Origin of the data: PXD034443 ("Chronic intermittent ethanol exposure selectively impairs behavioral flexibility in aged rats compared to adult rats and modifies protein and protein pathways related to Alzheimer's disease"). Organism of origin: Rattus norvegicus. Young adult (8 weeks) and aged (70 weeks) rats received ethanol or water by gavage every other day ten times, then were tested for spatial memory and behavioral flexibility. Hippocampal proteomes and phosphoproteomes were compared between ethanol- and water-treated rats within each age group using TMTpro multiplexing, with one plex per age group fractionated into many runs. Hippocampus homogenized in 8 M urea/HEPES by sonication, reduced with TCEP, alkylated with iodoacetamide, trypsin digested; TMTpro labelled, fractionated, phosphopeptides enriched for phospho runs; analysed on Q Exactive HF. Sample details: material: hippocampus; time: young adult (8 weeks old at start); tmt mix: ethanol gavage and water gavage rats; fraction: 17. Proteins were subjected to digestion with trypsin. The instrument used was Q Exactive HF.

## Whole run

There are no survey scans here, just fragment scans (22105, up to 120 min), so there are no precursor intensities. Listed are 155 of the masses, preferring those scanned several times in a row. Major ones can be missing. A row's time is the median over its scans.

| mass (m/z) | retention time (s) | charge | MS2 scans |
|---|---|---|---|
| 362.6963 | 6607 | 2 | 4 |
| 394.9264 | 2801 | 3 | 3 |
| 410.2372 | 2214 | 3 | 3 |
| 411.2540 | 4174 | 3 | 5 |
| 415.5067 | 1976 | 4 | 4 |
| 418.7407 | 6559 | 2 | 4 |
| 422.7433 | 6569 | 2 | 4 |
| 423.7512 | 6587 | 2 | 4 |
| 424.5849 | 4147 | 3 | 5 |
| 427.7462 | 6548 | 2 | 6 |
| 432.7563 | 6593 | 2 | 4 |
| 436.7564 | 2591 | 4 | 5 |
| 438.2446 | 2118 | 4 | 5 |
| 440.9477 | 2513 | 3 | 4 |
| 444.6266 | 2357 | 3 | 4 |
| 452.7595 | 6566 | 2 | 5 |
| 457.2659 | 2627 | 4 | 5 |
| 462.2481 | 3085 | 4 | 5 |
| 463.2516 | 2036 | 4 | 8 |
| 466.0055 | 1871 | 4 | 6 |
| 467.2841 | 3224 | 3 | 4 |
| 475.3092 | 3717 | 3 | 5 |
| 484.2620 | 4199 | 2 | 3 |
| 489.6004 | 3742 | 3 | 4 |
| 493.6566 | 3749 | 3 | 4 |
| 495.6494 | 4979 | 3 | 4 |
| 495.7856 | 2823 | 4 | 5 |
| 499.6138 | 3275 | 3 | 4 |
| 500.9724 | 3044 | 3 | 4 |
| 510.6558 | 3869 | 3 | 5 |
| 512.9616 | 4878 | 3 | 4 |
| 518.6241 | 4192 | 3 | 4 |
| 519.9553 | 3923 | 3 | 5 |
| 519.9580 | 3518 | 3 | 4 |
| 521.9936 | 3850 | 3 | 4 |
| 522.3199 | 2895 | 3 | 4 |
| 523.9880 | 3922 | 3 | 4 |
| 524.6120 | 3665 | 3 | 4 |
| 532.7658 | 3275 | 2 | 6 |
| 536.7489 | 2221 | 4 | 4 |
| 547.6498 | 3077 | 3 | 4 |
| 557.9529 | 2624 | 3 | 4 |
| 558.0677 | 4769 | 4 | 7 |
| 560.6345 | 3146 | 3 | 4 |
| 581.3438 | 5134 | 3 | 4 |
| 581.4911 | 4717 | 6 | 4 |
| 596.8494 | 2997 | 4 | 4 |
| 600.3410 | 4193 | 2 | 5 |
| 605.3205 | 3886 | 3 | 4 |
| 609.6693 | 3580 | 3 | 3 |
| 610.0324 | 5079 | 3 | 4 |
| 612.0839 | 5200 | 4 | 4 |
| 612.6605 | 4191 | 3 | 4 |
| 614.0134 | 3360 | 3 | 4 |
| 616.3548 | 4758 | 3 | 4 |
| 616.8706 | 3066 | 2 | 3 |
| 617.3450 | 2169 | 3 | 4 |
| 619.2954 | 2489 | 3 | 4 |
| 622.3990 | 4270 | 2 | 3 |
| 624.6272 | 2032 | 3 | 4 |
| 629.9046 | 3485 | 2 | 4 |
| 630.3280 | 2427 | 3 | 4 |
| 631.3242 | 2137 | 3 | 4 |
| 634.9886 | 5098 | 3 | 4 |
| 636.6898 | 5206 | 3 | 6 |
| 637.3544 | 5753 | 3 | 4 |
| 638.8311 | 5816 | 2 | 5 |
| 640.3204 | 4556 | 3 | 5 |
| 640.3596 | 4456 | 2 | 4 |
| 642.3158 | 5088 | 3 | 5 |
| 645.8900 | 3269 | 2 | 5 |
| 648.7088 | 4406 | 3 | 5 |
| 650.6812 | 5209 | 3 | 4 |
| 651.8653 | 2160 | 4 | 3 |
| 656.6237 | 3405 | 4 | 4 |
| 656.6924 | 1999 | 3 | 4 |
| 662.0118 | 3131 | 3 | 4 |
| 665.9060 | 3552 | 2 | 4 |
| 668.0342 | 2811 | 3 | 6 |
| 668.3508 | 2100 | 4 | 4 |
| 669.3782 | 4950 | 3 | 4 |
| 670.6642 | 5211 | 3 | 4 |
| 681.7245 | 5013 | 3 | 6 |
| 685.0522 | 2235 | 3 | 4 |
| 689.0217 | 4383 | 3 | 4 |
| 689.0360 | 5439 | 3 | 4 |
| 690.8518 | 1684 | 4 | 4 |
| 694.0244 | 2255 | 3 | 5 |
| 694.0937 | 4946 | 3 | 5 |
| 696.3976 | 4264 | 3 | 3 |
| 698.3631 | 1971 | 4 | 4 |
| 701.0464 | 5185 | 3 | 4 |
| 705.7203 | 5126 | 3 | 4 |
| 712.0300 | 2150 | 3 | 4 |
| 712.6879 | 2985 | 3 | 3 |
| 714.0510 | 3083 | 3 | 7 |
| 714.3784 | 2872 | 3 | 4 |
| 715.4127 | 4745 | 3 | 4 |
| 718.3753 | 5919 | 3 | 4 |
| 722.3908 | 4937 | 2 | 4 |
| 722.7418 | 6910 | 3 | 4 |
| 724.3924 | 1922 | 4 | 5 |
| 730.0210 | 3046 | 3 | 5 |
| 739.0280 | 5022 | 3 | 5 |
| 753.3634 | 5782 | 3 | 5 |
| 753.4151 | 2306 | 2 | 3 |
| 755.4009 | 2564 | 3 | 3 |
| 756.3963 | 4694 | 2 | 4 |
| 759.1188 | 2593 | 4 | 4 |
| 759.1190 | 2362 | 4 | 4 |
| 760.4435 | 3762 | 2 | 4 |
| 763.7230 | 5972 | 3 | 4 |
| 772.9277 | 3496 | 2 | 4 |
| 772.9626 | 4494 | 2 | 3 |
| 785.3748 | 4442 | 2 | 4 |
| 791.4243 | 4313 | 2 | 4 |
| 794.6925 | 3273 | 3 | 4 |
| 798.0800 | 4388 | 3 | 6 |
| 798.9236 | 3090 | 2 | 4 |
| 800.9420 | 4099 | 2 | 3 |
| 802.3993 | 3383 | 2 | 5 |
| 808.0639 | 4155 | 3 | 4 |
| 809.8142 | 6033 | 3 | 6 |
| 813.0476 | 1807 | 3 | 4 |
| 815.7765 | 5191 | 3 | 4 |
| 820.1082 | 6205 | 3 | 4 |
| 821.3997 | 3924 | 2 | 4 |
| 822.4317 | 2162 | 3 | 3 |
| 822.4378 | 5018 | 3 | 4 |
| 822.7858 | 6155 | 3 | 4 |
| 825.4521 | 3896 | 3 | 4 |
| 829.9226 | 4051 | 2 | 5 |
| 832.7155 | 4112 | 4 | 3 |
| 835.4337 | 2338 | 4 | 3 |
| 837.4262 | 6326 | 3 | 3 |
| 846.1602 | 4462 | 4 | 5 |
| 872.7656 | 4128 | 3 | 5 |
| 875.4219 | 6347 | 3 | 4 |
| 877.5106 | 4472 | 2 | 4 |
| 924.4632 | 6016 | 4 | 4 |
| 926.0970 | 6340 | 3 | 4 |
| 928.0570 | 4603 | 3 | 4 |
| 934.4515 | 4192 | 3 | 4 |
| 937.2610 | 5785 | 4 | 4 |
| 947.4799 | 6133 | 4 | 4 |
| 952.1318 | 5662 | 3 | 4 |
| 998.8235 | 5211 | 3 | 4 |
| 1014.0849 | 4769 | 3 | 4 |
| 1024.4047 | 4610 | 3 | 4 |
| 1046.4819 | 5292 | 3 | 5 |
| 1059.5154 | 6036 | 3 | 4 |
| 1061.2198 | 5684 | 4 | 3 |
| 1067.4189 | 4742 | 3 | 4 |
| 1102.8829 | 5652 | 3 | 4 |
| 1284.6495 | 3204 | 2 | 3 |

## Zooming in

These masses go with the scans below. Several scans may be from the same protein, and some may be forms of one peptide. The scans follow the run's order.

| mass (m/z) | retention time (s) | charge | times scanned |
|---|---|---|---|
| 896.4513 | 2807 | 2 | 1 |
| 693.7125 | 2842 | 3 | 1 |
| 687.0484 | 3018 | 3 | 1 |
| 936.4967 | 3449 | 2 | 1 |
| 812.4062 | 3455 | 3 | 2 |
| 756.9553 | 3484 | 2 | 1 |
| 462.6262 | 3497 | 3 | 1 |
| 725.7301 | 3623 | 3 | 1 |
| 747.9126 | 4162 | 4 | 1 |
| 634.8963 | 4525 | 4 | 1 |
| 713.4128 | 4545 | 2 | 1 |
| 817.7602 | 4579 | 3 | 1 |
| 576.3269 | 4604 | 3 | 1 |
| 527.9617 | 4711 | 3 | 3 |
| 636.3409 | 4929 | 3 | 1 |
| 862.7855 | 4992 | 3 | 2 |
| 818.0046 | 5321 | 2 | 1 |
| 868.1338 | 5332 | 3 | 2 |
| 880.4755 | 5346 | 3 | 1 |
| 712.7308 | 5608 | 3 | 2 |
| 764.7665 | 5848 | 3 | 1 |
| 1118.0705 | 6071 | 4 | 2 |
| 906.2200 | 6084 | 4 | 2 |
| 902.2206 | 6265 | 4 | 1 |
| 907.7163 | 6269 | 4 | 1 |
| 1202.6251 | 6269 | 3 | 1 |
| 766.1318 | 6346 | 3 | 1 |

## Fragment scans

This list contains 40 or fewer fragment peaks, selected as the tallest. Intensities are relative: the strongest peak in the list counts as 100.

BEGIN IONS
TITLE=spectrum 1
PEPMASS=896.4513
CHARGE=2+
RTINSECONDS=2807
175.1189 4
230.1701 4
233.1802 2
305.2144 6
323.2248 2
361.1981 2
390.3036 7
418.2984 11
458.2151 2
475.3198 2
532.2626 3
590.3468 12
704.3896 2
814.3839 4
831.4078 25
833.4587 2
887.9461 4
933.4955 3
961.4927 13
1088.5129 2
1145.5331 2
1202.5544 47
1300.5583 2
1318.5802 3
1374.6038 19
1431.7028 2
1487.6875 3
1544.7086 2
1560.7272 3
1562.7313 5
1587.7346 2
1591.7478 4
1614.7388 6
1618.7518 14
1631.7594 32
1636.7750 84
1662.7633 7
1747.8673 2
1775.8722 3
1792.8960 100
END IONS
Top candidate: (tmtpro)-IGDGGQEPTTGNWR 0.99
Ions assigned: 1202.5544 [y11], 831.4078 [y7], 1374.6038 [y13], 961.4927 [b7], 590.3468 [b3], 418.2984 [b1], 390.3036 [a1], 305.2144 [whole tag], 175.1189 [y1], 814.3839 [y7-NH3], 933.4955 [a7], 532.2626 [y4], 1145.5331 [y10], 704.3896 [b5], 1431.7028 [b12], 475.3198 [b2], 361.1981 [y2], 458.2151 [y3-NH3], 1300.5583 [y12-NH3], 1088.5129 [y9]

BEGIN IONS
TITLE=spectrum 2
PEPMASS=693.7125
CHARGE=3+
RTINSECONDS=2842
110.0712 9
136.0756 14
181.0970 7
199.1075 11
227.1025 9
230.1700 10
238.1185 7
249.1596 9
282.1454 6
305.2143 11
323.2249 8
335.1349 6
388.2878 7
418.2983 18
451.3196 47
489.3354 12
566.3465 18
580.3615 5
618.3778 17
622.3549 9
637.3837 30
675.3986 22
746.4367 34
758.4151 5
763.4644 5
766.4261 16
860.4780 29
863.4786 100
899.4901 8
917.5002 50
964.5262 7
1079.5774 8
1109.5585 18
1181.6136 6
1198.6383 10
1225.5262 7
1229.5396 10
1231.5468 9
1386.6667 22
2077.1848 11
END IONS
Top candidate: (tmtpro)-IAEGANGPTTPEADK(tmtpro) 0.99
Ions assigned: 863.4786 [y5], 917.5002 [b7], 451.3196 [y1], 746.4367 [b5], 637.3837 [y3], 860.4780 [b6], 675.3986 [b4], 418.2983 [b1], 566.3465 [y2], 618.3778 [b3], 766.4261 [y4], 489.3354 [b2], 305.2143 [whole tag], 199.1075 [internal-PT], 1198.6383 [b10-H2O], 227.1025 [internal-PE], 899.4901 [b7-H2O], 181.0970 [internal-PT-H2O], 964.5262 [y6]

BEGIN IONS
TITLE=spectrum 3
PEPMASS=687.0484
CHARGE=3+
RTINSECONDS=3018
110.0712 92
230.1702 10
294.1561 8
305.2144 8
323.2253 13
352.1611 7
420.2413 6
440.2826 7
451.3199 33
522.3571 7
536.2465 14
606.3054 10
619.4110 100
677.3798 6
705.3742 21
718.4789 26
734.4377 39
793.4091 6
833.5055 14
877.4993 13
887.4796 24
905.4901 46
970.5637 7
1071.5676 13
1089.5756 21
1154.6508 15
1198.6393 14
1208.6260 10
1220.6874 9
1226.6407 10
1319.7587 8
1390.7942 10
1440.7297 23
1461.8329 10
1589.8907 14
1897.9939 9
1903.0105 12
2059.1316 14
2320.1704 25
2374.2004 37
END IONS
Top candidate: (tmtpro)-DEGVSLPSHVDPAK(tmtpro) 0.99
Ions assigned: 619.4110 [y3], 110.0712 [immonium H], 905.4901 [b6], 734.4377 [y4], 451.3199 [y1], 887.4796 [b6-H2O], 1440.7297 [b11], 1089.5756 [b8], 705.3742 [b4], 1154.6508 [y8], 2059.1316 [parent], 536.2465 [internal-PSHVD], 1198.6393 [a9], 833.5055 [y5], 1071.5676 [b8-H2O], 877.4993 [a6], 1226.6407 [b9], 606.3054 [b3], 1208.6260 [b9-H2O], 305.2144 [whole tag], 352.1611 [internal-HVD], 522.3571 [y2], 970.5637 [y6], 420.2413 [b1], 677.3798 [a4]

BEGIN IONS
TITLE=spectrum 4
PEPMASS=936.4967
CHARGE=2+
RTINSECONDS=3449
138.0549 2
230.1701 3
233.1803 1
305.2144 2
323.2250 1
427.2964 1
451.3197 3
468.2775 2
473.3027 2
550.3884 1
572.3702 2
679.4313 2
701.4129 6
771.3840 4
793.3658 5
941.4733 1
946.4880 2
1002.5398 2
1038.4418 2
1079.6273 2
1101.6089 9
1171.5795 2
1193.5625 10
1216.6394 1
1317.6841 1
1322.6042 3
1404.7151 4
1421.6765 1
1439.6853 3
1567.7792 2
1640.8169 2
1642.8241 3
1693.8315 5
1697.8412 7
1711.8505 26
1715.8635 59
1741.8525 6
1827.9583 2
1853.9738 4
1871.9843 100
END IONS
Top candidate: (tmtpro)-YSTDVSVDEVK(tmtpro) plus a sodium ion in place of a proton (+21.982 Da), site not determined 0.40; or anything else 0.60
Ions assigned: 1871.9843 [parent], 1193.5625 [b8], 1101.6089 [y7], 1404.7151 [y10], 771.3840 [b4], 451.3197 [y1], 1322.6042 [b9], 468.2775 [b1], 679.4313 [y3], 305.2144 [whole tag], 1002.5398 [y6], 1421.6765 [b10], 1216.6394 [y8], 550.3884 [y2], 1317.6841 [y9]

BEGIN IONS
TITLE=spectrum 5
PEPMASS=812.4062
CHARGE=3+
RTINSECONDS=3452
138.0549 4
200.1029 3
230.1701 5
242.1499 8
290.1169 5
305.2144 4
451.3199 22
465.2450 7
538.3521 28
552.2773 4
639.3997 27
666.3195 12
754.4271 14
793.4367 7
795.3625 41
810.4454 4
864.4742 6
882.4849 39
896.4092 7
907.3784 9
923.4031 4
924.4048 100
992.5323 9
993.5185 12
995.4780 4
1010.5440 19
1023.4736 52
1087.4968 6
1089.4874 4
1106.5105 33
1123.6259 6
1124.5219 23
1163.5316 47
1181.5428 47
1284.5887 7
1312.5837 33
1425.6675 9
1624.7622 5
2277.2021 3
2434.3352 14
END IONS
Top candidate: (tmtpro)-C(cam)SNEEVTGMIQAGDTSK(tmtpro) 0.99
Ions assigned: 924.4048 [b5], 1023.4736 [b6], 1181.5428 [b8], 1163.5316 [b8-H2O], 795.3625 [b4], 882.4849 [y6], 1106.5105 [b7-H2O], 1312.5837 [b9], 538.3521 [y2], 639.3997 [y3], 1124.5219 [b7], 451.3199 [y1], 1010.5440 [y7], 754.4271 [y4], 993.5185 [y7-NH3], 666.3195 [b3], 992.5323 [y7-H2O], 1425.6675 [b10], 907.3784 [b5-NH3], 242.1499 [internal-IQ], 465.2450 [b1], 1284.5887 [a9], 896.4092 [a5], 793.4367 [y5-H2O], 1123.6259 [y8], 864.4742 [y6-H2O], 1624.7622 [b12], 290.1169 [internal-TGM], 305.2144 [whole tag], 995.4780 [a6], 552.2773 [b2], 200.1029 [internal-QA]

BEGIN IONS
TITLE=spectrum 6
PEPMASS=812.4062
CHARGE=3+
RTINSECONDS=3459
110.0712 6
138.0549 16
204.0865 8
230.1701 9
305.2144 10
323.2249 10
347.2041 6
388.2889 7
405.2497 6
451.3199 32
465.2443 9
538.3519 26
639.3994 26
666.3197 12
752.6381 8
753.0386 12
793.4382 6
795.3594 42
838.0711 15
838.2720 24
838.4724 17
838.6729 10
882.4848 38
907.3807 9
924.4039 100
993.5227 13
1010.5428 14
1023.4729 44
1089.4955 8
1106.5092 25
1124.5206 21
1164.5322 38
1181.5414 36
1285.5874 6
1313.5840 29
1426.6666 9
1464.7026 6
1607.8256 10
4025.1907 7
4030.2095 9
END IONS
Same precursor as scan 5 and at about the same time. Recurring here: that scan's b6, b7, b8, y1, y2, y3, y6 and y7.
Top candidate: (tmtpro)-C(cam)SNEEVTGMIQAGDTSK(tmtpro) 0.99
Ions assigned: 924.4039 [b5], 1023.4729 [b6], 795.3594 [b4], 882.4848 [y6], 1181.5414 [b8], 451.3199 [y1], 538.3519 [y2], 639.3994 [y3], 1106.5092 [b7-H2O], 1124.5206 [b7], 1010.5428 [y7], 993.5227 [y7-NH3], 666.3197 [b3], 305.2144 [whole tag], 907.3807 [b5-NH3], 465.2443 [b1], 793.4382 [y5-H2O]

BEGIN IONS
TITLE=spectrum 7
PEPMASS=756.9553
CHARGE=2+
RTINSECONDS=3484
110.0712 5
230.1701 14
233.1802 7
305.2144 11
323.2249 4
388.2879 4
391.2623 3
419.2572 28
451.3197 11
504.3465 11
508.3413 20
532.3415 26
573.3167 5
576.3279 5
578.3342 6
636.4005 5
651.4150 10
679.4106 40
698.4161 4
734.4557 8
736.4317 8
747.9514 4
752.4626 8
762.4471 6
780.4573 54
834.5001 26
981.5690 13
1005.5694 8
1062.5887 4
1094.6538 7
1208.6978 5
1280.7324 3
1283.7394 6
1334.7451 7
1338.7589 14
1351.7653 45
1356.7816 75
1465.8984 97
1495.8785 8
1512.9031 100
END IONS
Top candidate: (tmtpro)-NLFTPQGK(tmtpro) 0.99
Ions assigned: 1512.9031 [parent], 780.4573 [b4], 679.4106 [b3], 419.2572 [b1], 834.5001 [y5], 532.3415 [b2], 508.3413 [y2], 981.5690 [y6], 451.3197 [y1], 504.3465 [a2], 305.2144 [whole tag], 651.4150 [a3], 752.4626 [a4], 1005.5694 [b6], 1094.6538 [y7], 762.4471 [b4-H2O], 636.4005 [y3], 747.9514 [parent-H2O++], 1062.5887 [b7], 391.2623 [a1]

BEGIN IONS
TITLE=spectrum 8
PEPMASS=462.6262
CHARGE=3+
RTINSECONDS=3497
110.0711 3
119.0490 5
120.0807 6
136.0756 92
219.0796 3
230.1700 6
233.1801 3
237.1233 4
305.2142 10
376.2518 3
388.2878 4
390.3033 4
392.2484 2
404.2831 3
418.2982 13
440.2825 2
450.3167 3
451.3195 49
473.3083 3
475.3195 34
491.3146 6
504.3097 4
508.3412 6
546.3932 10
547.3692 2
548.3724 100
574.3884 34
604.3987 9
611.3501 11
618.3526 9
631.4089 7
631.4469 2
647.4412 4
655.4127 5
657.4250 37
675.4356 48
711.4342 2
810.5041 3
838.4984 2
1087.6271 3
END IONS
Top candidate: (tmtpro)-LGVTYPK(tmtpro) 0.99
Ions assigned: 548.3724 [y2], 136.0756 [immonium Y], 451.3195 [y1], 675.4356 [b4], 657.4250 [b4-H2O], 475.3195 [b2], 574.3884 [b3], 418.2982 [b1], 305.2142 [whole tag], 546.3932 [a3], 647.4412 [a4], 390.3033 [a1], 810.5041 [a5], 838.4984 [b5], 711.4342 [y3]

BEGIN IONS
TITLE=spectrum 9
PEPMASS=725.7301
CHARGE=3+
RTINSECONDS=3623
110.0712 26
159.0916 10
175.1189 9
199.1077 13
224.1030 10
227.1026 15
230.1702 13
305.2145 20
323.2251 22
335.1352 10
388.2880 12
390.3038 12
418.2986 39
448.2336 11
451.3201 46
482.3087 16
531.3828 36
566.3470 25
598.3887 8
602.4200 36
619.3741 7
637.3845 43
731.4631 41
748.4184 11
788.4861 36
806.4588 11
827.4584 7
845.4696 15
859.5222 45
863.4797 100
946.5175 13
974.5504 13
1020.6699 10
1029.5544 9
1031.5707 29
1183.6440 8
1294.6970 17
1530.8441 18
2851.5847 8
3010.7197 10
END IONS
Against scan 2, the neutral mass is about 96.05 Da heavier. Recurring here: scan 2's b1, y1, y2, y3 and y5.
Top candidate: (tmtpro)-IIAEGAN(-nh3)GPTTPEADK(tmtpro) 0.70; or anything else 0.30
Ions assigned: 863.4797 [y5], 451.3201 [y1], 859.5222 [b6], 637.3845 [y3], 731.4631 [b4], 418.2986 [b1], 602.4200 [b3], 788.4861 [b5], 531.3828 [b2], 566.3470 [y2], 305.2145 [whole tag], 1294.6970 [b11-H2O], 845.4696 [y5-H2O], 227.1026 [internal-PE], 199.1077 [internal-PT], 946.5175 [y6-H2O], 390.3038 [a1], 748.4184 [y4-H2O], 619.3741 [y3-H2O]

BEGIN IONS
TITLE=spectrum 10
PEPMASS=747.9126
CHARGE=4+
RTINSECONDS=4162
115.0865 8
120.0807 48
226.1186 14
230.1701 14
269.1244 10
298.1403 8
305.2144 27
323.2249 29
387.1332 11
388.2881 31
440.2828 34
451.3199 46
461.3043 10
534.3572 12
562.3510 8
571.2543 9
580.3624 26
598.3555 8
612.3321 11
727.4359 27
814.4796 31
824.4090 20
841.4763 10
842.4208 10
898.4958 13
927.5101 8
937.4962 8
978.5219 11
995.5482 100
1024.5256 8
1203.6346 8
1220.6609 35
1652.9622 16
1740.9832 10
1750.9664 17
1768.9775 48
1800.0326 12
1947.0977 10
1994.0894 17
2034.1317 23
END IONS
Top candidate: (tmtpro)-ETSYGLSFFK(tmtpro)PQPGNFEK(tmtpro) 0.99
Ions assigned: 995.5482 [y6], 120.0807 [immonium F], 1768.9775 [b10], 451.3199 [y1], 1220.6609 [y8], 814.4796 [internal-SFFK(tmtpro)], 305.2144 [whole tag], 727.4359 [y3], 580.3624 [y2], 2034.1317 [y12], 824.4090 [b5-H2O], 1750.9664 [b10-H2O], 1994.0894 [b12], 1652.9622 [y9], 226.1186 [internal-PQ], 898.4958 [y5], 1800.0326 [y10], 978.5219 [y6-NH3], 842.4208 [b5], 269.1244 [internal-PGN], 1740.9832 [a10], 1947.0977 [y11], 841.4763 [y4], 937.4962 [b6-H2O], 1024.5256 [b7-H2O], 1203.6346 [y8-NH3], 562.3510 [y2-H2O]

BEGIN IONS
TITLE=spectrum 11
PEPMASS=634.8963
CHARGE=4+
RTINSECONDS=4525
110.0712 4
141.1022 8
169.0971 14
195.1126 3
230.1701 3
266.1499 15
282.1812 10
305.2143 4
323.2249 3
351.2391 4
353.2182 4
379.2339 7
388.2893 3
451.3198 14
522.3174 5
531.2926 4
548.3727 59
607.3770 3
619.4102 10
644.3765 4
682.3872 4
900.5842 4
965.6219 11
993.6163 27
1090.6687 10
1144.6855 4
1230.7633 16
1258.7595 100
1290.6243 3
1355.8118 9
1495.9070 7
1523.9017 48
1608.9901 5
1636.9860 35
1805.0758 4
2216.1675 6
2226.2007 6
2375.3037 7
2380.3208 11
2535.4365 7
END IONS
Top candidate: (tmtpro)-RAPAPPVPPAPPALPALAPK(tmtpro) 0.99
Ions assigned: 1258.7595 [b10], 548.3727 [y2], 1523.9017 [b13], 1636.9860 [b14], 993.6163 [b7], 1230.7633 [a10], 266.1499 [internal-PAP], 169.0971 [internal-AP], 451.3198 [y1], 965.6219 [a7], 282.1812 [internal-PAL], 619.4102 [y3], 1090.6687 [b8], 1355.8118 [b11], 141.1022 [internal-AP-CO], 379.2339 [internal-PPAL], 1495.9070 [a13], 1608.9901 [a14], 531.2926 [internal-PPAPPA], 900.5842 [y6], 1805.0758 [b16], 305.2143 [whole tag], 353.2182 [internal-ALPA], 195.1126 [internal-PP]

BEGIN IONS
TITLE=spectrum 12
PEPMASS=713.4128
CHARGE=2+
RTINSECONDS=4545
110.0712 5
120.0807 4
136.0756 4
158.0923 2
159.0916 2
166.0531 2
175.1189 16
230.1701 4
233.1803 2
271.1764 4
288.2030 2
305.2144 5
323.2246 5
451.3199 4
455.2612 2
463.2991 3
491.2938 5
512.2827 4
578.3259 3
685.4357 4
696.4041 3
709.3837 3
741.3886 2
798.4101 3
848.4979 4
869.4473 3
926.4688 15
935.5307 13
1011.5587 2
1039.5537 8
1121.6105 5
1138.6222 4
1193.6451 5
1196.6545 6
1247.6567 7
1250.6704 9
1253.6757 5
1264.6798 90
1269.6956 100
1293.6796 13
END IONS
Top candidate: (tmtpro)-WSYGAGIVLR 0.99
Ions assigned: 175.1189 [y1], 926.4688 [b6], 935.5307 [y9], 1039.5537 [b7], 491.2938 [b1], 305.2144 [whole tag], 848.4979 [y8], 1138.6222 [b8], 271.1764 [y2-NH3], 685.4357 [y7], 136.0756 [immonium Y], 463.2991 [a1], 798.4101 [b4], 869.4473 [b5], 578.3259 [b2], 159.0916 [immonium W], 158.0923 [y1-NH3], 741.3886 [b3], 288.2030 [y2], 1011.5587 [a7]

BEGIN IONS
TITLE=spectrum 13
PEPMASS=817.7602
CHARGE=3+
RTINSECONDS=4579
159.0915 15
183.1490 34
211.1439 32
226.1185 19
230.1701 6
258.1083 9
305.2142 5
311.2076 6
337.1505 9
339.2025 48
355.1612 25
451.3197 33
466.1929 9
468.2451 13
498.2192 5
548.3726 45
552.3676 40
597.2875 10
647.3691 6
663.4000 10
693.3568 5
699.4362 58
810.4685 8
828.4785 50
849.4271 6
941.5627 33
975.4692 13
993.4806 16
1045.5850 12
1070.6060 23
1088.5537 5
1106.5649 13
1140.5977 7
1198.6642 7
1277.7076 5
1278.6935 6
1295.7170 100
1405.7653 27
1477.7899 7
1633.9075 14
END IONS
Top candidate: (tmtpro)-GVGESDGSIWNPDGIDPK(tmtpro) 0.90
Ions assigned: 548.3726 [y2], 451.3197 [y1], 993.4806 [b8], 159.0915 [immonium W], 1106.5649 [b9], 975.4692 [b8-H2O], 1045.5850 [y7], 663.4000 [y3], 849.4271 [b6], 647.3691 [b4], 1088.5537 [b9-H2O], 498.2192 [internal-PDGID], 305.2142 [whole tag]

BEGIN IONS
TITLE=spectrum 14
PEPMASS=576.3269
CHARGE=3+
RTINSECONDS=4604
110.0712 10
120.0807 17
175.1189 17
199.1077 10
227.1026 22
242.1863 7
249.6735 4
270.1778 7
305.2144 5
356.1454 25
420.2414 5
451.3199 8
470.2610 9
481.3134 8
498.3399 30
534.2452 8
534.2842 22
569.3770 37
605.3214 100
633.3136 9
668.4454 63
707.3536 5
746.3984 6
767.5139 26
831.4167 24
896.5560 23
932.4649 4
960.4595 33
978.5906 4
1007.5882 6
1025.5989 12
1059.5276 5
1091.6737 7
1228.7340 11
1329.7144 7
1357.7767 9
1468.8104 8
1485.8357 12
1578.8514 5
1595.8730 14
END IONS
Top candidate: (tmtpro)-DGGAPEEVVAPLLR 0.99
Ions assigned: 605.3214 [b4], 668.4454 [y6], 569.3770 [y5], 960.4595 [b7], 498.3399 [y4], 767.5139 [y7], 356.1454 [internal-PEE], 831.4167 [b6], 896.5560 [y8], 227.1026 [internal-PE], 534.2842 [b3], 175.1189 [y1], 1025.5989 [y9], 199.1077 [internal-PE-CO], 481.3134 [y4-NH3], 1007.5882 [y9-H2O], 420.2414 [b1], 1059.5276 [b8], 305.2144 [whole tag], 932.4649 [a7], 249.6735 [y4++]

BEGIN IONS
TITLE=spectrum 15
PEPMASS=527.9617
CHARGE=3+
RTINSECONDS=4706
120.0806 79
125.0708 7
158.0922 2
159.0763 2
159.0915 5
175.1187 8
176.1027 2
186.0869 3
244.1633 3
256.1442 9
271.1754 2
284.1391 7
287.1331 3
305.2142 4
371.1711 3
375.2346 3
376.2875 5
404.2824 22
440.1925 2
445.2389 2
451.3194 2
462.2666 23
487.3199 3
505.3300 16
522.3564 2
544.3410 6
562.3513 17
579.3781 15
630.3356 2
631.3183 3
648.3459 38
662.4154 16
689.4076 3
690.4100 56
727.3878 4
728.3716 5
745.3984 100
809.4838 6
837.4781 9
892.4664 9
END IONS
Top candidate: (tmtpro)-VTGQFPWSSLR 0.99
Ions assigned: 745.3984 [y6], 120.0806 [immonium F], 690.4100 [b4], 648.3459 [y5], 462.2666 [y4], 404.2824 [b1], 562.3513 [b3], 662.4154 [a4], 505.3300 [b2], 256.1442 [internal-PW-CO], 892.4664 [y7], 837.4781 [b5], 175.1187 [y1], 284.1391 [internal-PW], 544.3410 [b3-H2O], 809.4838 [a5], 376.2875 [a1], 728.3716 [y6-NH3], 159.0915 [immonium W], 727.3878 [y6-H2O], 305.2142 [whole tag], 487.3199 [b2-H2O], 186.0869 [internal-GQ], 375.2346 [y3], 631.3183 [y5-NH3], 287.1331 [internal-TGQ], 371.1711 [internal-PWS], 159.0763 [internal-TG], 445.2389 [y4-NH3], 158.0922 [y1-NH3], 271.1754 [y2-NH3], 630.3356 [y5-H2O]

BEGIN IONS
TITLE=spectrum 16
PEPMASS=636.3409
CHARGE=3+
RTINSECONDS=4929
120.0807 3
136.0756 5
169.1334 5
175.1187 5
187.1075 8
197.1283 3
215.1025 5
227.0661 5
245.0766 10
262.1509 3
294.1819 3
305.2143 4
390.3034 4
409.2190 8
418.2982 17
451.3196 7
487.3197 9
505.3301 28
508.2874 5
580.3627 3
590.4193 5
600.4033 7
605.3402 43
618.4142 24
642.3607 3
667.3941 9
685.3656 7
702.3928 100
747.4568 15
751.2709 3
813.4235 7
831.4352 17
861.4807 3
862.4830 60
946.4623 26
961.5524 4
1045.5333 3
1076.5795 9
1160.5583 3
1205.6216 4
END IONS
Top candidate: (tmtpro)-ISIEDVDEPPVFSR 0.99
Ions assigned: 702.3928 [y6], 862.4830 [b5], 605.3402 [y5], 505.3301 [b2], 946.4623 [y8], 618.4142 [b3], 418.2982 [b1], 831.4352 [y7], 747.4568 [b4], 245.0766 [internal-ED], 1076.5795 [b7], 487.3197 [b2-H2O], 409.2190 [y3], 187.1075 [internal-DV-CO], 685.3656 [y6-NH3], 813.4235 [y7-H2O], 600.4033 [b3-H2O], 215.1025 [internal-DV], 508.2874 [y4], 590.4193 [a3], 175.1187 [y1], 227.0661 [internal-ED-H2O], 169.1334 [internal-PV-CO], 1205.6216 [b8], 305.2143 [whole tag], 961.5524 [b6], 390.3034 [a1], 1160.5583 [y10], 294.1819 [internal-PPV], 197.1283 [internal-PV], 120.0807 [immonium F], 1045.5333 [y9], 262.1509 [y2]

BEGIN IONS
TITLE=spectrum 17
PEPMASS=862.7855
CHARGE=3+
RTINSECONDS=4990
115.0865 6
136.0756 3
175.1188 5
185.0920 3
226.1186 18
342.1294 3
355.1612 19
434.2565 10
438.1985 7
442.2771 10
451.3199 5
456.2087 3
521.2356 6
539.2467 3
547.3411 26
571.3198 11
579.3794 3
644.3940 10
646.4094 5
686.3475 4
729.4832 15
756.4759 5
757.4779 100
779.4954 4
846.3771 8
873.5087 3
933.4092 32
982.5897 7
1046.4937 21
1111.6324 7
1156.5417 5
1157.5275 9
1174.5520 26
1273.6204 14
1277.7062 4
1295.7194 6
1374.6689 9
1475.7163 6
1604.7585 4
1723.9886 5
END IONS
Top candidate: (tmtpro)-ELPLPQETTVQLSC(cam)DEGPLR 0.99
Ions assigned: 757.4779 [b4], 933.4092 [y8], 1174.5520 [y10], 547.3411 [b2], 1046.4937 [y9], 355.1612 [internal-PQE], 226.1186 [internal-PQ], 729.4832 [a4], 1273.6204 [y11], 571.3198 [y5], 442.2771 [y4], 644.3940 [b3], 434.2565 [b1], 1157.5275 [y10-NH3], 1374.6689 [y12], 846.3771 [y7], 982.5897 [b6], 1111.6324 [b7], 1475.7163 [y13], 1295.7194 [b9-H2O], 1156.5417 [y10-H2O], 175.1188 [y1], 1604.7585 [y14], 686.3475 [y6], 456.2087 [internal-PQET]

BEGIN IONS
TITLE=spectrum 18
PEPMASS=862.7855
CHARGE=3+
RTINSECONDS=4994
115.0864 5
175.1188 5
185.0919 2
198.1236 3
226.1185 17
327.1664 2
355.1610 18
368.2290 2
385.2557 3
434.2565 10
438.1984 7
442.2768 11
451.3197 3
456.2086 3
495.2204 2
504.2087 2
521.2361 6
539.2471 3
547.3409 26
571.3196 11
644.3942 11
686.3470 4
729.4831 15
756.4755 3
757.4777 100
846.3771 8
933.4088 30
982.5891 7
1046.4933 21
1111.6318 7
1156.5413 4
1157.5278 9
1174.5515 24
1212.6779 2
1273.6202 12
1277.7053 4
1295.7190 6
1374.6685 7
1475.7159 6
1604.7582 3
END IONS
Same precursor as scan 17 and at about the same time. Shared peaks include that scan's y7, y8, y9, y10, y11, y12, y13 and y14.
Top candidate: (tmtpro)-ELPLPQETTVQLSC(cam)DEGPLR 0.99
Ions assigned: 757.4777 [b4], 933.4088 [y8], 547.3409 [b2], 1174.5515 [y10], 1046.4933 [y9], 355.1610 [internal-PQE], 226.1185 [internal-PQ], 729.4831 [a4], 1273.6202 [y11], 571.3196 [y5], 644.3942 [b3], 442.2768 [y4], 434.2565 [b1], 1157.5278 [y10-NH3], 846.3771 [y7], 1374.6685 [y12], 1111.6318 [b7], 982.5891 [b6], 1295.7190 [b9-H2O], 1475.7159 [y13], 175.1188 [y1], 1156.5413 [y10-H2O], 686.3470 [y6], 1604.7582 [y14], 456.2086 [internal-PQET], 385.2557 [y3], 198.1236 [internal-PQ-CO], 1212.6779 [b8], 368.2290 [y3-NH3]

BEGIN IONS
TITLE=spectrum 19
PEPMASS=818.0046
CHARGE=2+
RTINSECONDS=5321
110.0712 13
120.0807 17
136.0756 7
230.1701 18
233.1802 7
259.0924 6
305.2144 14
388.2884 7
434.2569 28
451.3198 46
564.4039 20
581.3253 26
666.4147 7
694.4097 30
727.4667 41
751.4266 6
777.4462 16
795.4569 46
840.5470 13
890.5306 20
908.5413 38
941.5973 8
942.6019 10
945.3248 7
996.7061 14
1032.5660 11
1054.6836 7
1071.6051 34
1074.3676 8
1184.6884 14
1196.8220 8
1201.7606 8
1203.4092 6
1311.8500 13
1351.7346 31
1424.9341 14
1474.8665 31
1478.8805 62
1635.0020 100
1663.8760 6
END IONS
Top candidate: (tmtpro)-EFLTIYIK(tmtpro) 0.99
Ions assigned: 1635.0020 [parent], 451.3198 [y1], 795.4569 [b4], 727.4667 [y3], 908.5413 [b5], 1071.6051 [b6], 694.4097 [b3], 434.2569 [b1], 581.3253 [b2], 564.4039 [y2], 890.5306 [b5-H2O], 120.0807 [immonium F], 777.4462 [b4-H2O], 1184.6884 [b7], 305.2144 [whole tag], 840.5470 [y4], 1201.7606 [y7], 941.5973 [y5], 1054.6836 [y6], 666.4147 [a3], 136.0756 [immonium Y]

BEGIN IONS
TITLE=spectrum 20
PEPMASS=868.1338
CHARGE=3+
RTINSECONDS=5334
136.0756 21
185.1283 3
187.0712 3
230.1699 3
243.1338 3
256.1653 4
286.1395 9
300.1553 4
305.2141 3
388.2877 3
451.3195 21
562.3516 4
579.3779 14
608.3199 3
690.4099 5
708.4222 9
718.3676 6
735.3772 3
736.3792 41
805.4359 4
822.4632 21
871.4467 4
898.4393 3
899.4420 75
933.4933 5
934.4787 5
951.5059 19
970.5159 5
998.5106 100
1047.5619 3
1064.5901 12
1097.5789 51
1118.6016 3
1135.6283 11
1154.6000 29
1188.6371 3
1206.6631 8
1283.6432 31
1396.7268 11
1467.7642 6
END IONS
Top candidate: (tmtpro)-DTSQYVVGELAALENEQK(tmtpro) 0.99
Ions assigned: 998.5106 [b6], 899.4420 [b5], 1097.5789 [b7], 736.3792 [b4], 1283.6432 [b9], 1154.6000 [b8], 136.0756 [immonium Y], 822.4632 [y4], 451.3195 [y1], 951.5059 [y5], 579.3779 [y2], 1064.5901 [y6], 1396.7268 [b10], 1135.6283 [y7], 286.1395 [internal-VGE], 708.4222 [y3], 1206.6631 [y8], 718.3676 [b4-H2O], 1467.7642 [b11], 934.4787 [y5-NH3], 970.5159 [a6], 690.4099 [y3-H2O], 933.4933 [y5-H2O], 562.3516 [y2-NH3], 300.1553 [internal-GEL], 805.4359 [y4-NH3], 256.1653 [internal-VVG], 871.4467 [a5], 1047.5619 [y6-NH3], 608.3199 [b3], 305.2141 [whole tag], 187.0712 [internal-GE], 1118.6016 [y7-NH3], 243.1338 [internal-EL], 185.1283 [internal-LA]

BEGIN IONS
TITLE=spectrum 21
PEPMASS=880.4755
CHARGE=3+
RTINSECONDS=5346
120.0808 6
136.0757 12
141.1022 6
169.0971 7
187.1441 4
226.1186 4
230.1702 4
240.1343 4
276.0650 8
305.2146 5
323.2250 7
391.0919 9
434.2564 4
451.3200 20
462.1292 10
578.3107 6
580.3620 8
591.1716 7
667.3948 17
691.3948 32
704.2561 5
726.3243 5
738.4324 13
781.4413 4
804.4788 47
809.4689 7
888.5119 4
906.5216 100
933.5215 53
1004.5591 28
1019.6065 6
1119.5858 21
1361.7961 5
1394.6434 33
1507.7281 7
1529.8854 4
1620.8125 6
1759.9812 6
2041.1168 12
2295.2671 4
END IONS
Top candidate: (tmtpro)-EGSILEADC(cam)DILIPAASEK(tmtpro) 0.99
Ions assigned: 906.5216 [y6], 933.5215 [b6], 804.4788 [b5], 1394.6434 [b10], 691.3948 [b4], 1004.5591 [b7], 1119.5858 [b8], 451.3200 [y1], 667.3948 [y3], 738.4324 [y4], 462.1292 [internal-ADC(cam)D], 391.0919 [internal-DC(cam)D], 276.0650 [internal-DC(cam)], 580.3620 [y2], 1507.7281 [b11], 809.4689 [y5], 169.0971 [internal-PA], 1620.8125 [b12], 1019.6065 [y7], 578.3107 [b3], 141.1022 [internal-PA-CO], 305.2146 [whole tag], 240.1343 [internal-PAA], 434.2564 [b1], 888.5119 [y6-H2O]

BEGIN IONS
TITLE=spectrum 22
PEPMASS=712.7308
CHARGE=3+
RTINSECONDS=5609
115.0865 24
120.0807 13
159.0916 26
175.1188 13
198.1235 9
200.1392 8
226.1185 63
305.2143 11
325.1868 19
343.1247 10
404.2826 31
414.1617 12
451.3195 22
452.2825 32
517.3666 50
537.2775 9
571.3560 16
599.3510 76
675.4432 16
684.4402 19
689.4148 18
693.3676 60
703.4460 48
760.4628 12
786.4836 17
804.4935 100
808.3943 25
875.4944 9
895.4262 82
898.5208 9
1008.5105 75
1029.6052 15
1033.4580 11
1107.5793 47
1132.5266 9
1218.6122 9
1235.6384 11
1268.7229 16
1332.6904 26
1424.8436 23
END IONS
Top candidate: (tmtpro)-VLWTPQVLSN(deam)GVQFSR 0.99
Ions assigned: 804.4935 [b4], 895.4262 [y8], 1008.5105 [y9], 226.1185 [internal-PQ], 693.3676 [y6], 517.3666 [b2], 703.4460 [b3], 1107.5793 [y10], 404.2826 [b1], 1332.6904 [y12], 159.0916 [immonium W], 808.3943 [y7], 325.1868 [internal-PQV], 786.4836 [b4-H2O], 1029.6052 [b6], 175.1188 [y1], 120.0807 [immonium F], 305.2143 [whole tag], 1235.6384 [y11], 537.2775 [y4], 198.1235 [internal-PQ-CO], 1218.6122 [y11-NH3]

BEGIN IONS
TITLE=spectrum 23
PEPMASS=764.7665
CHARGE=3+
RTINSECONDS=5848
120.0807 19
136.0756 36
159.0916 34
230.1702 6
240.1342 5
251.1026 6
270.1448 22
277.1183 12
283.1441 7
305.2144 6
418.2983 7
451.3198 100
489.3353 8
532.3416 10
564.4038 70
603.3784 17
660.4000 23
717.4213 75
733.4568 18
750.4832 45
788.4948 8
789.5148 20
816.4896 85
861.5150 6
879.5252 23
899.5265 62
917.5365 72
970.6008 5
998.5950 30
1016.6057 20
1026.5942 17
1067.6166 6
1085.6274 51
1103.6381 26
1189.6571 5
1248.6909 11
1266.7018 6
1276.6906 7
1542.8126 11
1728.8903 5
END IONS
Top candidate: (tmtpro)-LNAGGVTVSYFEWLK(tmtpro) 0.99
Ions assigned: 451.3198 [y1], 816.4896 [b6], 717.4213 [b5], 917.5365 [b7], 564.4038 [y2], 899.5265 [b7-H2O], 1085.6274 [b9-H2O], 750.4832 [y3], 136.0756 [immonium Y], 159.0916 [immonium W], 998.5950 [b8-H2O], 1103.6381 [b9], 660.4000 [b4], 879.5252 [y4], 1016.6057 [b8], 120.0807 [immonium F], 733.4568 [y3-NH3], 1026.5942 [y5], 603.3784 [b3], 277.1183 [internal-FE], 1542.8126 [b12], 1248.6909 [b10-H2O], 532.3416 [b2], 788.4948 [a6], 418.2983 [b1], 1276.6906 [y7], 1266.7018 [b10], 861.5150 [y4-H2O], 305.2144 [whole tag], 251.1026 [internal-SY], 1728.8903 [b13], 1189.6571 [y6]

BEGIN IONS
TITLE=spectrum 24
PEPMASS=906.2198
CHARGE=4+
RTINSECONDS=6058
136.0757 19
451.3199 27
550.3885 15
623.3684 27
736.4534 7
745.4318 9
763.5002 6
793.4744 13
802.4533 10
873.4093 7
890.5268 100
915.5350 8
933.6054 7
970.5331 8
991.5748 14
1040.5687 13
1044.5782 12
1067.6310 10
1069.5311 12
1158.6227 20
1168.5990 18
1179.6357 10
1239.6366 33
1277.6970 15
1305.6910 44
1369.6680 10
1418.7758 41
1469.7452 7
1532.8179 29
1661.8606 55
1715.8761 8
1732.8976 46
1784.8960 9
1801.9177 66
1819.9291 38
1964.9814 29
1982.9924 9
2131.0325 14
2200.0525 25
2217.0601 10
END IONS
Top candidate: (tmtpro)-GVFHGIENFINEASYM(ox)SILGMTPGLGDK(tmtpro) 0.95
Ions assigned: 890.5268 [y6], 1801.9177 [b14-H2O], 1661.8606 [b12], 1732.8976 [b13], 1305.6910 [b9], 1418.7758 [b10], 1819.9291 [b14], 1964.9814 [b15-H2O], 1532.8179 [b11], 623.3684 [y3], 451.3199 [y1], 2200.0525 [b17-NH3], 1158.6227 [b8], 136.0757 [immonium Y], 1277.6970 [a9], 991.5748 [y7], 793.4744 [y5], 1044.5782 [b7], 802.4533 [b5], 2217.0601 [b17], 1179.6357 [y9], 1982.9924 [b15], 745.4318 [b4], 915.5350 [b6], 1715.8761 [b13-NH3], 736.4534 [y4]

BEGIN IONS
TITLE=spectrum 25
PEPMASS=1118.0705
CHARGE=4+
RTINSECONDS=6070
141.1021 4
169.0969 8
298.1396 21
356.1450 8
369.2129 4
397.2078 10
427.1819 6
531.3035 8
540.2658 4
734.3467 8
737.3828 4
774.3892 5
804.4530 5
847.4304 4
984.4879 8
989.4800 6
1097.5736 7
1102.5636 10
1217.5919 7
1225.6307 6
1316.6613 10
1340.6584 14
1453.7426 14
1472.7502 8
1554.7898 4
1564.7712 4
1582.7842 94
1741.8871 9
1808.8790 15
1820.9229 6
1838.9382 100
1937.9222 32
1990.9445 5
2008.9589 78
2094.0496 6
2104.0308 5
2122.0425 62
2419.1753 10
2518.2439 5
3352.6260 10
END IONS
Top candidate: (tmtpro)-GC(cam)PDLHLQDLEPEEALPAEVLPPTAGVVDLSQGADWLGR 0.99
Ions assigned: 1838.9382 [y18], 1582.7842 [b11], 2008.9589 [b15], 2122.0425 [b16], 1937.9222 [b14], 298.1396 [internal-PAE], 1808.8790 [b13], 1340.6584 [b9], 1453.7426 [b10], 1102.5636 [y10], 397.2078 [internal-PAEV], 2419.1753 [b19], 1316.6613 [y12], 1741.8871 [y17], 1472.7502 [y14], 169.0969 [internal-PA], 356.1450 [internal-EPE], 984.4879 [b6], 734.3467 [b4], 531.3035 [y4], 1217.5919 [y11], 1097.5736 [b7], 427.1819 [internal-PEEA], 1225.6307 [b8], 989.4800 [y9], 1820.9229 [y18-H2O], 2094.0496 [a16], 2104.0308 [b16-H2O], 1990.9445 [b15-H2O], 2518.2439 [b20], 774.3892 [y7], 847.4304 [b5], 1554.7898 [a11], 141.1021 [internal-PA-CO], 1564.7712 [b11-H2O], 540.2658 [internal-PEEAL]

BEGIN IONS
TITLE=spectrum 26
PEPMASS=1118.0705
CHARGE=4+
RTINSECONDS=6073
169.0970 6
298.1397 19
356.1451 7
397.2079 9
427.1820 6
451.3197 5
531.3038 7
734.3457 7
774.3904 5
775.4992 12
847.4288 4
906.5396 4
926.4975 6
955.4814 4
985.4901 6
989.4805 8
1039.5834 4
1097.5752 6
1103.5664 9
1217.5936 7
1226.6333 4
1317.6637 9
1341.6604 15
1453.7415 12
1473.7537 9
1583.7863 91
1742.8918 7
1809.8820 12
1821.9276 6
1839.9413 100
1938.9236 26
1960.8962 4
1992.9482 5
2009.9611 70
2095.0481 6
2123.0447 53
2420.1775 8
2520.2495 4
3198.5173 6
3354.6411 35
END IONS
Same precursor as scan 25 and at about the same time. Shared peaks include that scan's b4, b5, b7, b10, y4, y7, y9 and y11.
Top candidate: (tmtpro)-GC(cam)PDLHLQDLEPEEALPAEVLPPTAGVVDLSQGADWLGR 0.60; or anything else 0.40
Ions assigned: 1839.9413 [b32-NH3++], 298.1397 [internal-PAE], 1453.7415 [b10], 397.2079 [internal-PAEV], 989.4805 [y9], 1217.5936 [y11], 734.3457 [b4], 356.1451 [internal-EPE], 531.3038 [y4], 427.1820 [internal-PEEA], 1097.5752 [b7], 1821.9276 [y18-NH3], 774.3904 [y7], 847.4288 [b5]

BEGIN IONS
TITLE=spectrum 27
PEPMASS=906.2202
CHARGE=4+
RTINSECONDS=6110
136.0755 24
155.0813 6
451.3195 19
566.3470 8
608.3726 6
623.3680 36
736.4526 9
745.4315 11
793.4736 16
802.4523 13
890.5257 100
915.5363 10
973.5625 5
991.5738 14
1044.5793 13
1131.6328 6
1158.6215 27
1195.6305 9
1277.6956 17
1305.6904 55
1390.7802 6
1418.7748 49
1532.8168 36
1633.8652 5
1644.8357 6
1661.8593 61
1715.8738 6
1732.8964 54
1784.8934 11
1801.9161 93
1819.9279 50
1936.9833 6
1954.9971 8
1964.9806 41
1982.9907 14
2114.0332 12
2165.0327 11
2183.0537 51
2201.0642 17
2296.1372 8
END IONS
Same precursor as scan 24. A modification may sit on another residue here, which would move the fragments between the two sites. Recurring here: scan 24's b14, b15, y1, y3, y4, y5, y6 and y7.
Top candidate: (tmtpro)-GVFHGIENFINEASYMSILGM(ox)TPGLGDK(tmtpro) 0.99
Ions assigned: 890.5257 [y6], 1801.9161 [b14-H2O], 1661.8593 [b12], 1305.6904 [b9], 1732.8964 [b13], 2183.0537 [b17-H2O], 1819.9279 [b14], 1418.7748 [b10], 1964.9806 [b15-H2O], 623.3680 [y3], 1532.8168 [b11], 1158.6215 [b8], 136.0755 [immonium Y], 451.3195 [y1], 1277.6956 [a9], 2201.0642 [b17], 793.4736 [y5], 991.5738 [y7], 1982.9907 [b15], 1044.5793 [b7], 802.4523 [b5], 2114.0332 [b16], 745.4315 [b4], 915.5363 [b6], 736.4526 [y4], 1195.6305 [y9], 566.3470 [y2], 2296.1372 [b18-H2O], 1954.9971 [a15], 155.0813 [internal-PG], 1715.8738 [b13-NH3], 608.3726 [b3], 1131.6328 [y9-CH4SO], 1390.7802 [a10], 1644.8357 [b12-NH3], 1633.8652 [a12], 973.5625 [y7-H2O]

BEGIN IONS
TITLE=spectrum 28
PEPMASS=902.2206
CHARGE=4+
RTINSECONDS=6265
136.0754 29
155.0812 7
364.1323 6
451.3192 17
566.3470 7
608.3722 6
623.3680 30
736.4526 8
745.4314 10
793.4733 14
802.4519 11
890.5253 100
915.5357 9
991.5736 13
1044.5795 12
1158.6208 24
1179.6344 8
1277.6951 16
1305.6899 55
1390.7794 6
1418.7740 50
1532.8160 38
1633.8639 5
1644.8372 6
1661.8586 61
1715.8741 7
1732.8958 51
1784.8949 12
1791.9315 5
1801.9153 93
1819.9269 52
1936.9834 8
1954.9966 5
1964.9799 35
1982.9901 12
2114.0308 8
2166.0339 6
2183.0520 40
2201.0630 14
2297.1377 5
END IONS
Relative to scan 24, this peptide measures about 16.00 Da lighter. Shared peaks include that scan's b15, y1, y3, y4, y5, y6, y7 and y9. Shifted by that mass: scan 24's b17 to 2201.0630.
Top candidate: (tmtpro)-GVFHGIENFINEASYMSILGMTPGLGDK(tmtpro) 0.99
Ions assigned: 890.5253 [y6], 1801.9153 [b14-H2O], 1661.8586 [b12], 1305.6899 [b9], 1819.9269 [b14], 1732.8958 [b13], 1418.7740 [b10], 2183.0520 [b17-H2O], 1532.8160 [b11], 1964.9799 [b15-H2O], 623.3680 [y3], 136.0754 [immonium Y], 1158.6208 [b8], 451.3192 [y1], 1277.6951 [a9], 2201.0630 [b17], 793.4733 [y5], 991.5736 [y7], 1982.9901 [b15], 1044.5795 [b7], 802.4519 [b5], 745.4314 [b4], 915.5357 [b6], 2114.0308 [b16], 736.4526 [y4], 1179.6344 [y9], 155.0812 [internal-PG], 1715.8741 [b13-NH3], 566.3470 [y2], 1644.8372 [b12-NH3], 1390.7794 [a10], 608.3722 [b3], 1954.9966 [a15], 1633.8639 [a12], 2297.1377 [b18-NH3], 1791.9315 [a14]

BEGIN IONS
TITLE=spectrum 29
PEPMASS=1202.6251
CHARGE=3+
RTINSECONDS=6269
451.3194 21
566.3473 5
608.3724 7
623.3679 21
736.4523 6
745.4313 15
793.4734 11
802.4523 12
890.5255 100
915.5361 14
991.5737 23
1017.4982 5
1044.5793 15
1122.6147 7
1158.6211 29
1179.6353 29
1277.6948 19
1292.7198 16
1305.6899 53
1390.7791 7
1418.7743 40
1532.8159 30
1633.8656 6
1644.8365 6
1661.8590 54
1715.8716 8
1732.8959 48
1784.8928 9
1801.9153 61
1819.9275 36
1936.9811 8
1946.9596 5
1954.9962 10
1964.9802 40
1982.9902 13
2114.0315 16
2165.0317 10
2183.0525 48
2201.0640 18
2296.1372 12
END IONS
Same neutral mass as scan 28, at another charge and at about the same time. Shared peaks include scan 28's y1, y2, y3, y4, y5, y6, y7 and y9.
Top candidate: (tmtpro)-GVFHGIENFINEASYMSILGMTPGLGDK(tmtpro) 0.99
Ions assigned: 890.5255 [y6], 1801.9153 [b14-H2O], 1661.8590 [b12], 1305.6899 [b9], 1732.8959 [b13], 2183.0525 [b17-H2O], 1418.7743 [b10], 1964.9802 [b15-H2O], 1819.9275 [b14], 1532.8159 [b11], 1158.6211 [b8], 1179.6353 [y9], 991.5737 [y7], 451.3194 [y1], 623.3679 [y3], 1277.6948 [a9], 2201.0640 [b17], 2114.0315 [b16], 1292.7198 [y10], 1044.5793 [b7], 745.4313 [b4], 915.5361 [b6], 1982.9902 [b15], 2296.1372 [b18-H2O], 802.4523 [b5], 793.4734 [y5], 1954.9962 [a15], 1715.8716 [b13-NH3], 1122.6147 [y8], 608.3724 [b3], 1390.7791 [a10], 1633.8656 [a12], 736.4523 [y4], 1644.8365 [b12-NH3], 566.3473 [y2]

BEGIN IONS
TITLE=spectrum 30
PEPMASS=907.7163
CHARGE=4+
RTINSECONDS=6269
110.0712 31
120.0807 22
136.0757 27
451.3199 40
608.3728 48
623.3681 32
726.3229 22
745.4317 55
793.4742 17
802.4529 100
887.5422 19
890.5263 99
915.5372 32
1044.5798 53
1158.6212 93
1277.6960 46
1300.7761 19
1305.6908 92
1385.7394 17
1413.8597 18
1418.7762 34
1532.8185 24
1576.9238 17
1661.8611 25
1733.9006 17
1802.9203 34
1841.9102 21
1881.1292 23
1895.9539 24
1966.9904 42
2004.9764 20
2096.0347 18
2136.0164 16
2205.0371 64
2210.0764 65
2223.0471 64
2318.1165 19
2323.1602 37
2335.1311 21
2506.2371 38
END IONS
Top candidate: no peptide assigned

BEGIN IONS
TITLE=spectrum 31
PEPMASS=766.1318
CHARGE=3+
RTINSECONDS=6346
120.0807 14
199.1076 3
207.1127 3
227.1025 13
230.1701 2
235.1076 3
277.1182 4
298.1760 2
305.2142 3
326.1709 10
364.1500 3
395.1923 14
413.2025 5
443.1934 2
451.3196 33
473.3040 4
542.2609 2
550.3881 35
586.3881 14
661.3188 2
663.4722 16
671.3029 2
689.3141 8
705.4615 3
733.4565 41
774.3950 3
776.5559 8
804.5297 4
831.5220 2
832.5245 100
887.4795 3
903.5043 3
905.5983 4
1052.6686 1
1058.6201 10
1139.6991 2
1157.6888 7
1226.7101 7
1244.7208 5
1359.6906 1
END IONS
Top candidate: (tmtpro)-PALFVPEVSFELLVK(tmtpro) 0.99
Ions assigned: 832.5245 [b5], 733.4565 [b4], 550.3881 [y2], 451.3196 [y1], 663.4722 [y3], 586.3881 [b3], 120.0807 [immonium F], 227.1025 [internal-PE], 1058.6201 [b7], 326.1709 [internal-VPE], 776.5559 [y4], 689.3141 [internal-PEVSFE], 1157.6888 [b8], 1226.7101 [b9-H2O], 413.2025 [internal-PEVS], 1244.7208 [b9], 804.5297 [a5], 473.3040 [b2], 277.1182 [internal-FE], 905.5983 [y5], 364.1500 [internal-SFE], 207.1127 [internal-SF-CO], 235.1076 [internal-SF], 199.1076 [internal-PE-CO], 705.4615 [a4], 305.2142 [whole tag], 1139.6991 [y7], 1052.6686 [y6]

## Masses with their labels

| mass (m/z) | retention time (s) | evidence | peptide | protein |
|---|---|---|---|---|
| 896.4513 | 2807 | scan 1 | (tmtpro)-IGDGGQEPTTGNWR | Dnm1l |
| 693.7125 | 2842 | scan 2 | (tmtpro)-IAEGANGPTTPEADK(tmtpro) | Glud1 |
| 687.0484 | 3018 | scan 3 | (tmtpro)-DEGVSLPSHVDPAK(tmtpro) | Tjp1 |
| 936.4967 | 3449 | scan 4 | (tmtpro)-YSTDVSVDEVK(tmtpro) plus a sodium ion in place of a proton (+21.982 Da), site not determined (only a guess) | Glud1, if the peptide is right |
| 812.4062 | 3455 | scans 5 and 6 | (tmtpro)-C(cam)SNEEVTGMIQAGDTSK(tmtpro) | Inf2 |
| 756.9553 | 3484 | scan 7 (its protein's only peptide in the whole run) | (tmtpro)-NLFTPQGK(tmtpro) | Slc25a20 (rests on one peptide) |
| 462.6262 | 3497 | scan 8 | (tmtpro)-LGVTYPK(tmtpro) | Uap1l1 |
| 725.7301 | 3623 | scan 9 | (tmtpro)-IIAEGAN(-nh3)GPTTPEADK(tmtpro) (uncertain) | Glud1, if the peptide is right |
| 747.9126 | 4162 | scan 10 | (tmtpro)-ETSYGLSFFK(tmtpro)PQPGNFEK(tmtpro) | Samm50 |
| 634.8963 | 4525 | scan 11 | (tmtpro)-RAPAPPVPPAPPALPALAPK(tmtpro) | Ehbp1 |
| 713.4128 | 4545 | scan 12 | (tmtpro)-WSYGAGIVLR | Samm50 |
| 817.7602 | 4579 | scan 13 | (tmtpro)-GVGESDGSIWNPDGIDPK(tmtpro) | Glud1 |
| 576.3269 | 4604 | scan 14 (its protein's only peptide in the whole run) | (tmtpro)-DGGAPEEVVAPLLR | Tpgs1 (rests on one peptide) |
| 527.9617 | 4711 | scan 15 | (tmtpro)-VTGQFPWSSLR | Samm50 |
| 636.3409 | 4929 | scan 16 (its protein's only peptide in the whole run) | (tmtpro)-ISIEDVDEPPVFSR | Cdh10 (rests on one peptide) |
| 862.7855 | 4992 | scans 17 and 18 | (tmtpro)-ELPLPQETTVQLSC(cam)DEGPLR | Igdcc4 |
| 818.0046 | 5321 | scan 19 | (tmtpro)-EFLTIYIK(tmtpro) | Exoc4 |
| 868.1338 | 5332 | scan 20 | (tmtpro)-DTSQYVVGELAALENEQK(tmtpro) | Ehbp1 |
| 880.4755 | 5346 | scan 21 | (tmtpro)-EGSILEADC(cam)DILIPAASEK(tmtpro) | Glud1 |
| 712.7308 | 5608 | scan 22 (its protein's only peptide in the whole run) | (tmtpro)-VLWTPQVLSN(deam)GVQFSR | Galm (rests on one peptide) |
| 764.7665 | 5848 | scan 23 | (tmtpro)-LNAGGVTVSYFEWLK(tmtpro) | Glud1 |
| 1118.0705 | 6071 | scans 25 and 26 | (tmtpro)-GC(cam)PDLHLQDLEPEEALPAEVLPPTAGVVDLSQGADWLGR | Igdcc4 |
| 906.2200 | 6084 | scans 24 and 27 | (tmtpro)-GVFHGIENFINEASYMSILGM(ox)TPGLGDK(tmtpro) | Glud1 |
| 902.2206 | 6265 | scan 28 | (tmtpro)-GVFHGIENFINEASYMSILGMTPGLGDK(tmtpro) | Glud1 |
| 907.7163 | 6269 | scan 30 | unassigned | - |
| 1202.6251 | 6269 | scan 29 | (tmtpro)-GVFHGIENFINEASYMSILGMTPGLGDK(tmtpro) | Glud1 |
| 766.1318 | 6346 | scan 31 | (tmtpro)-PALFVPEVSFELLVK(tmtpro) | Dnm1l |

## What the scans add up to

- Scans 1 and 31: 2 peptides of Dynamin-1-like protein (Dnm1l, O35303). These scans cover residues 417-431 and 596-609 of its 755 residues.
- Scans 2, 13, 21, 23, 24, 27, 28 and 29: 5 peptides of Glutamate dehydrogenase 1, mitochondrial (Glud1, P10860). These scans cover residues 275-302, 329-346, 368-386, 401-415 and 430-444 of its 558 residues. Scans 4 and 9 may belong here too.
- Scans 10, 12 and 15: 3 peptides of Sorting and assembly machinery component 50 homolog (Samm50, Q6AXV4). These scans cover residues 169-186, 195-205 and 424-433 of its 469 residues.
- Scans 11 and 20: 2 peptides of EH domain binding protein 1 (Ehbp1, F1LVX2). These scans cover residues 398-417 and 1065-1082 of its 1227 residues.
- Scans 17, 18 and 25: 2 peptides of Immunoglobulin superfamily, DCC subclass, member 4 (Igdcc4, A0ABK0LS12). These scans cover residues 116-135 and 1237-1275 of its 1345 residues. Scan 26 may belong here too.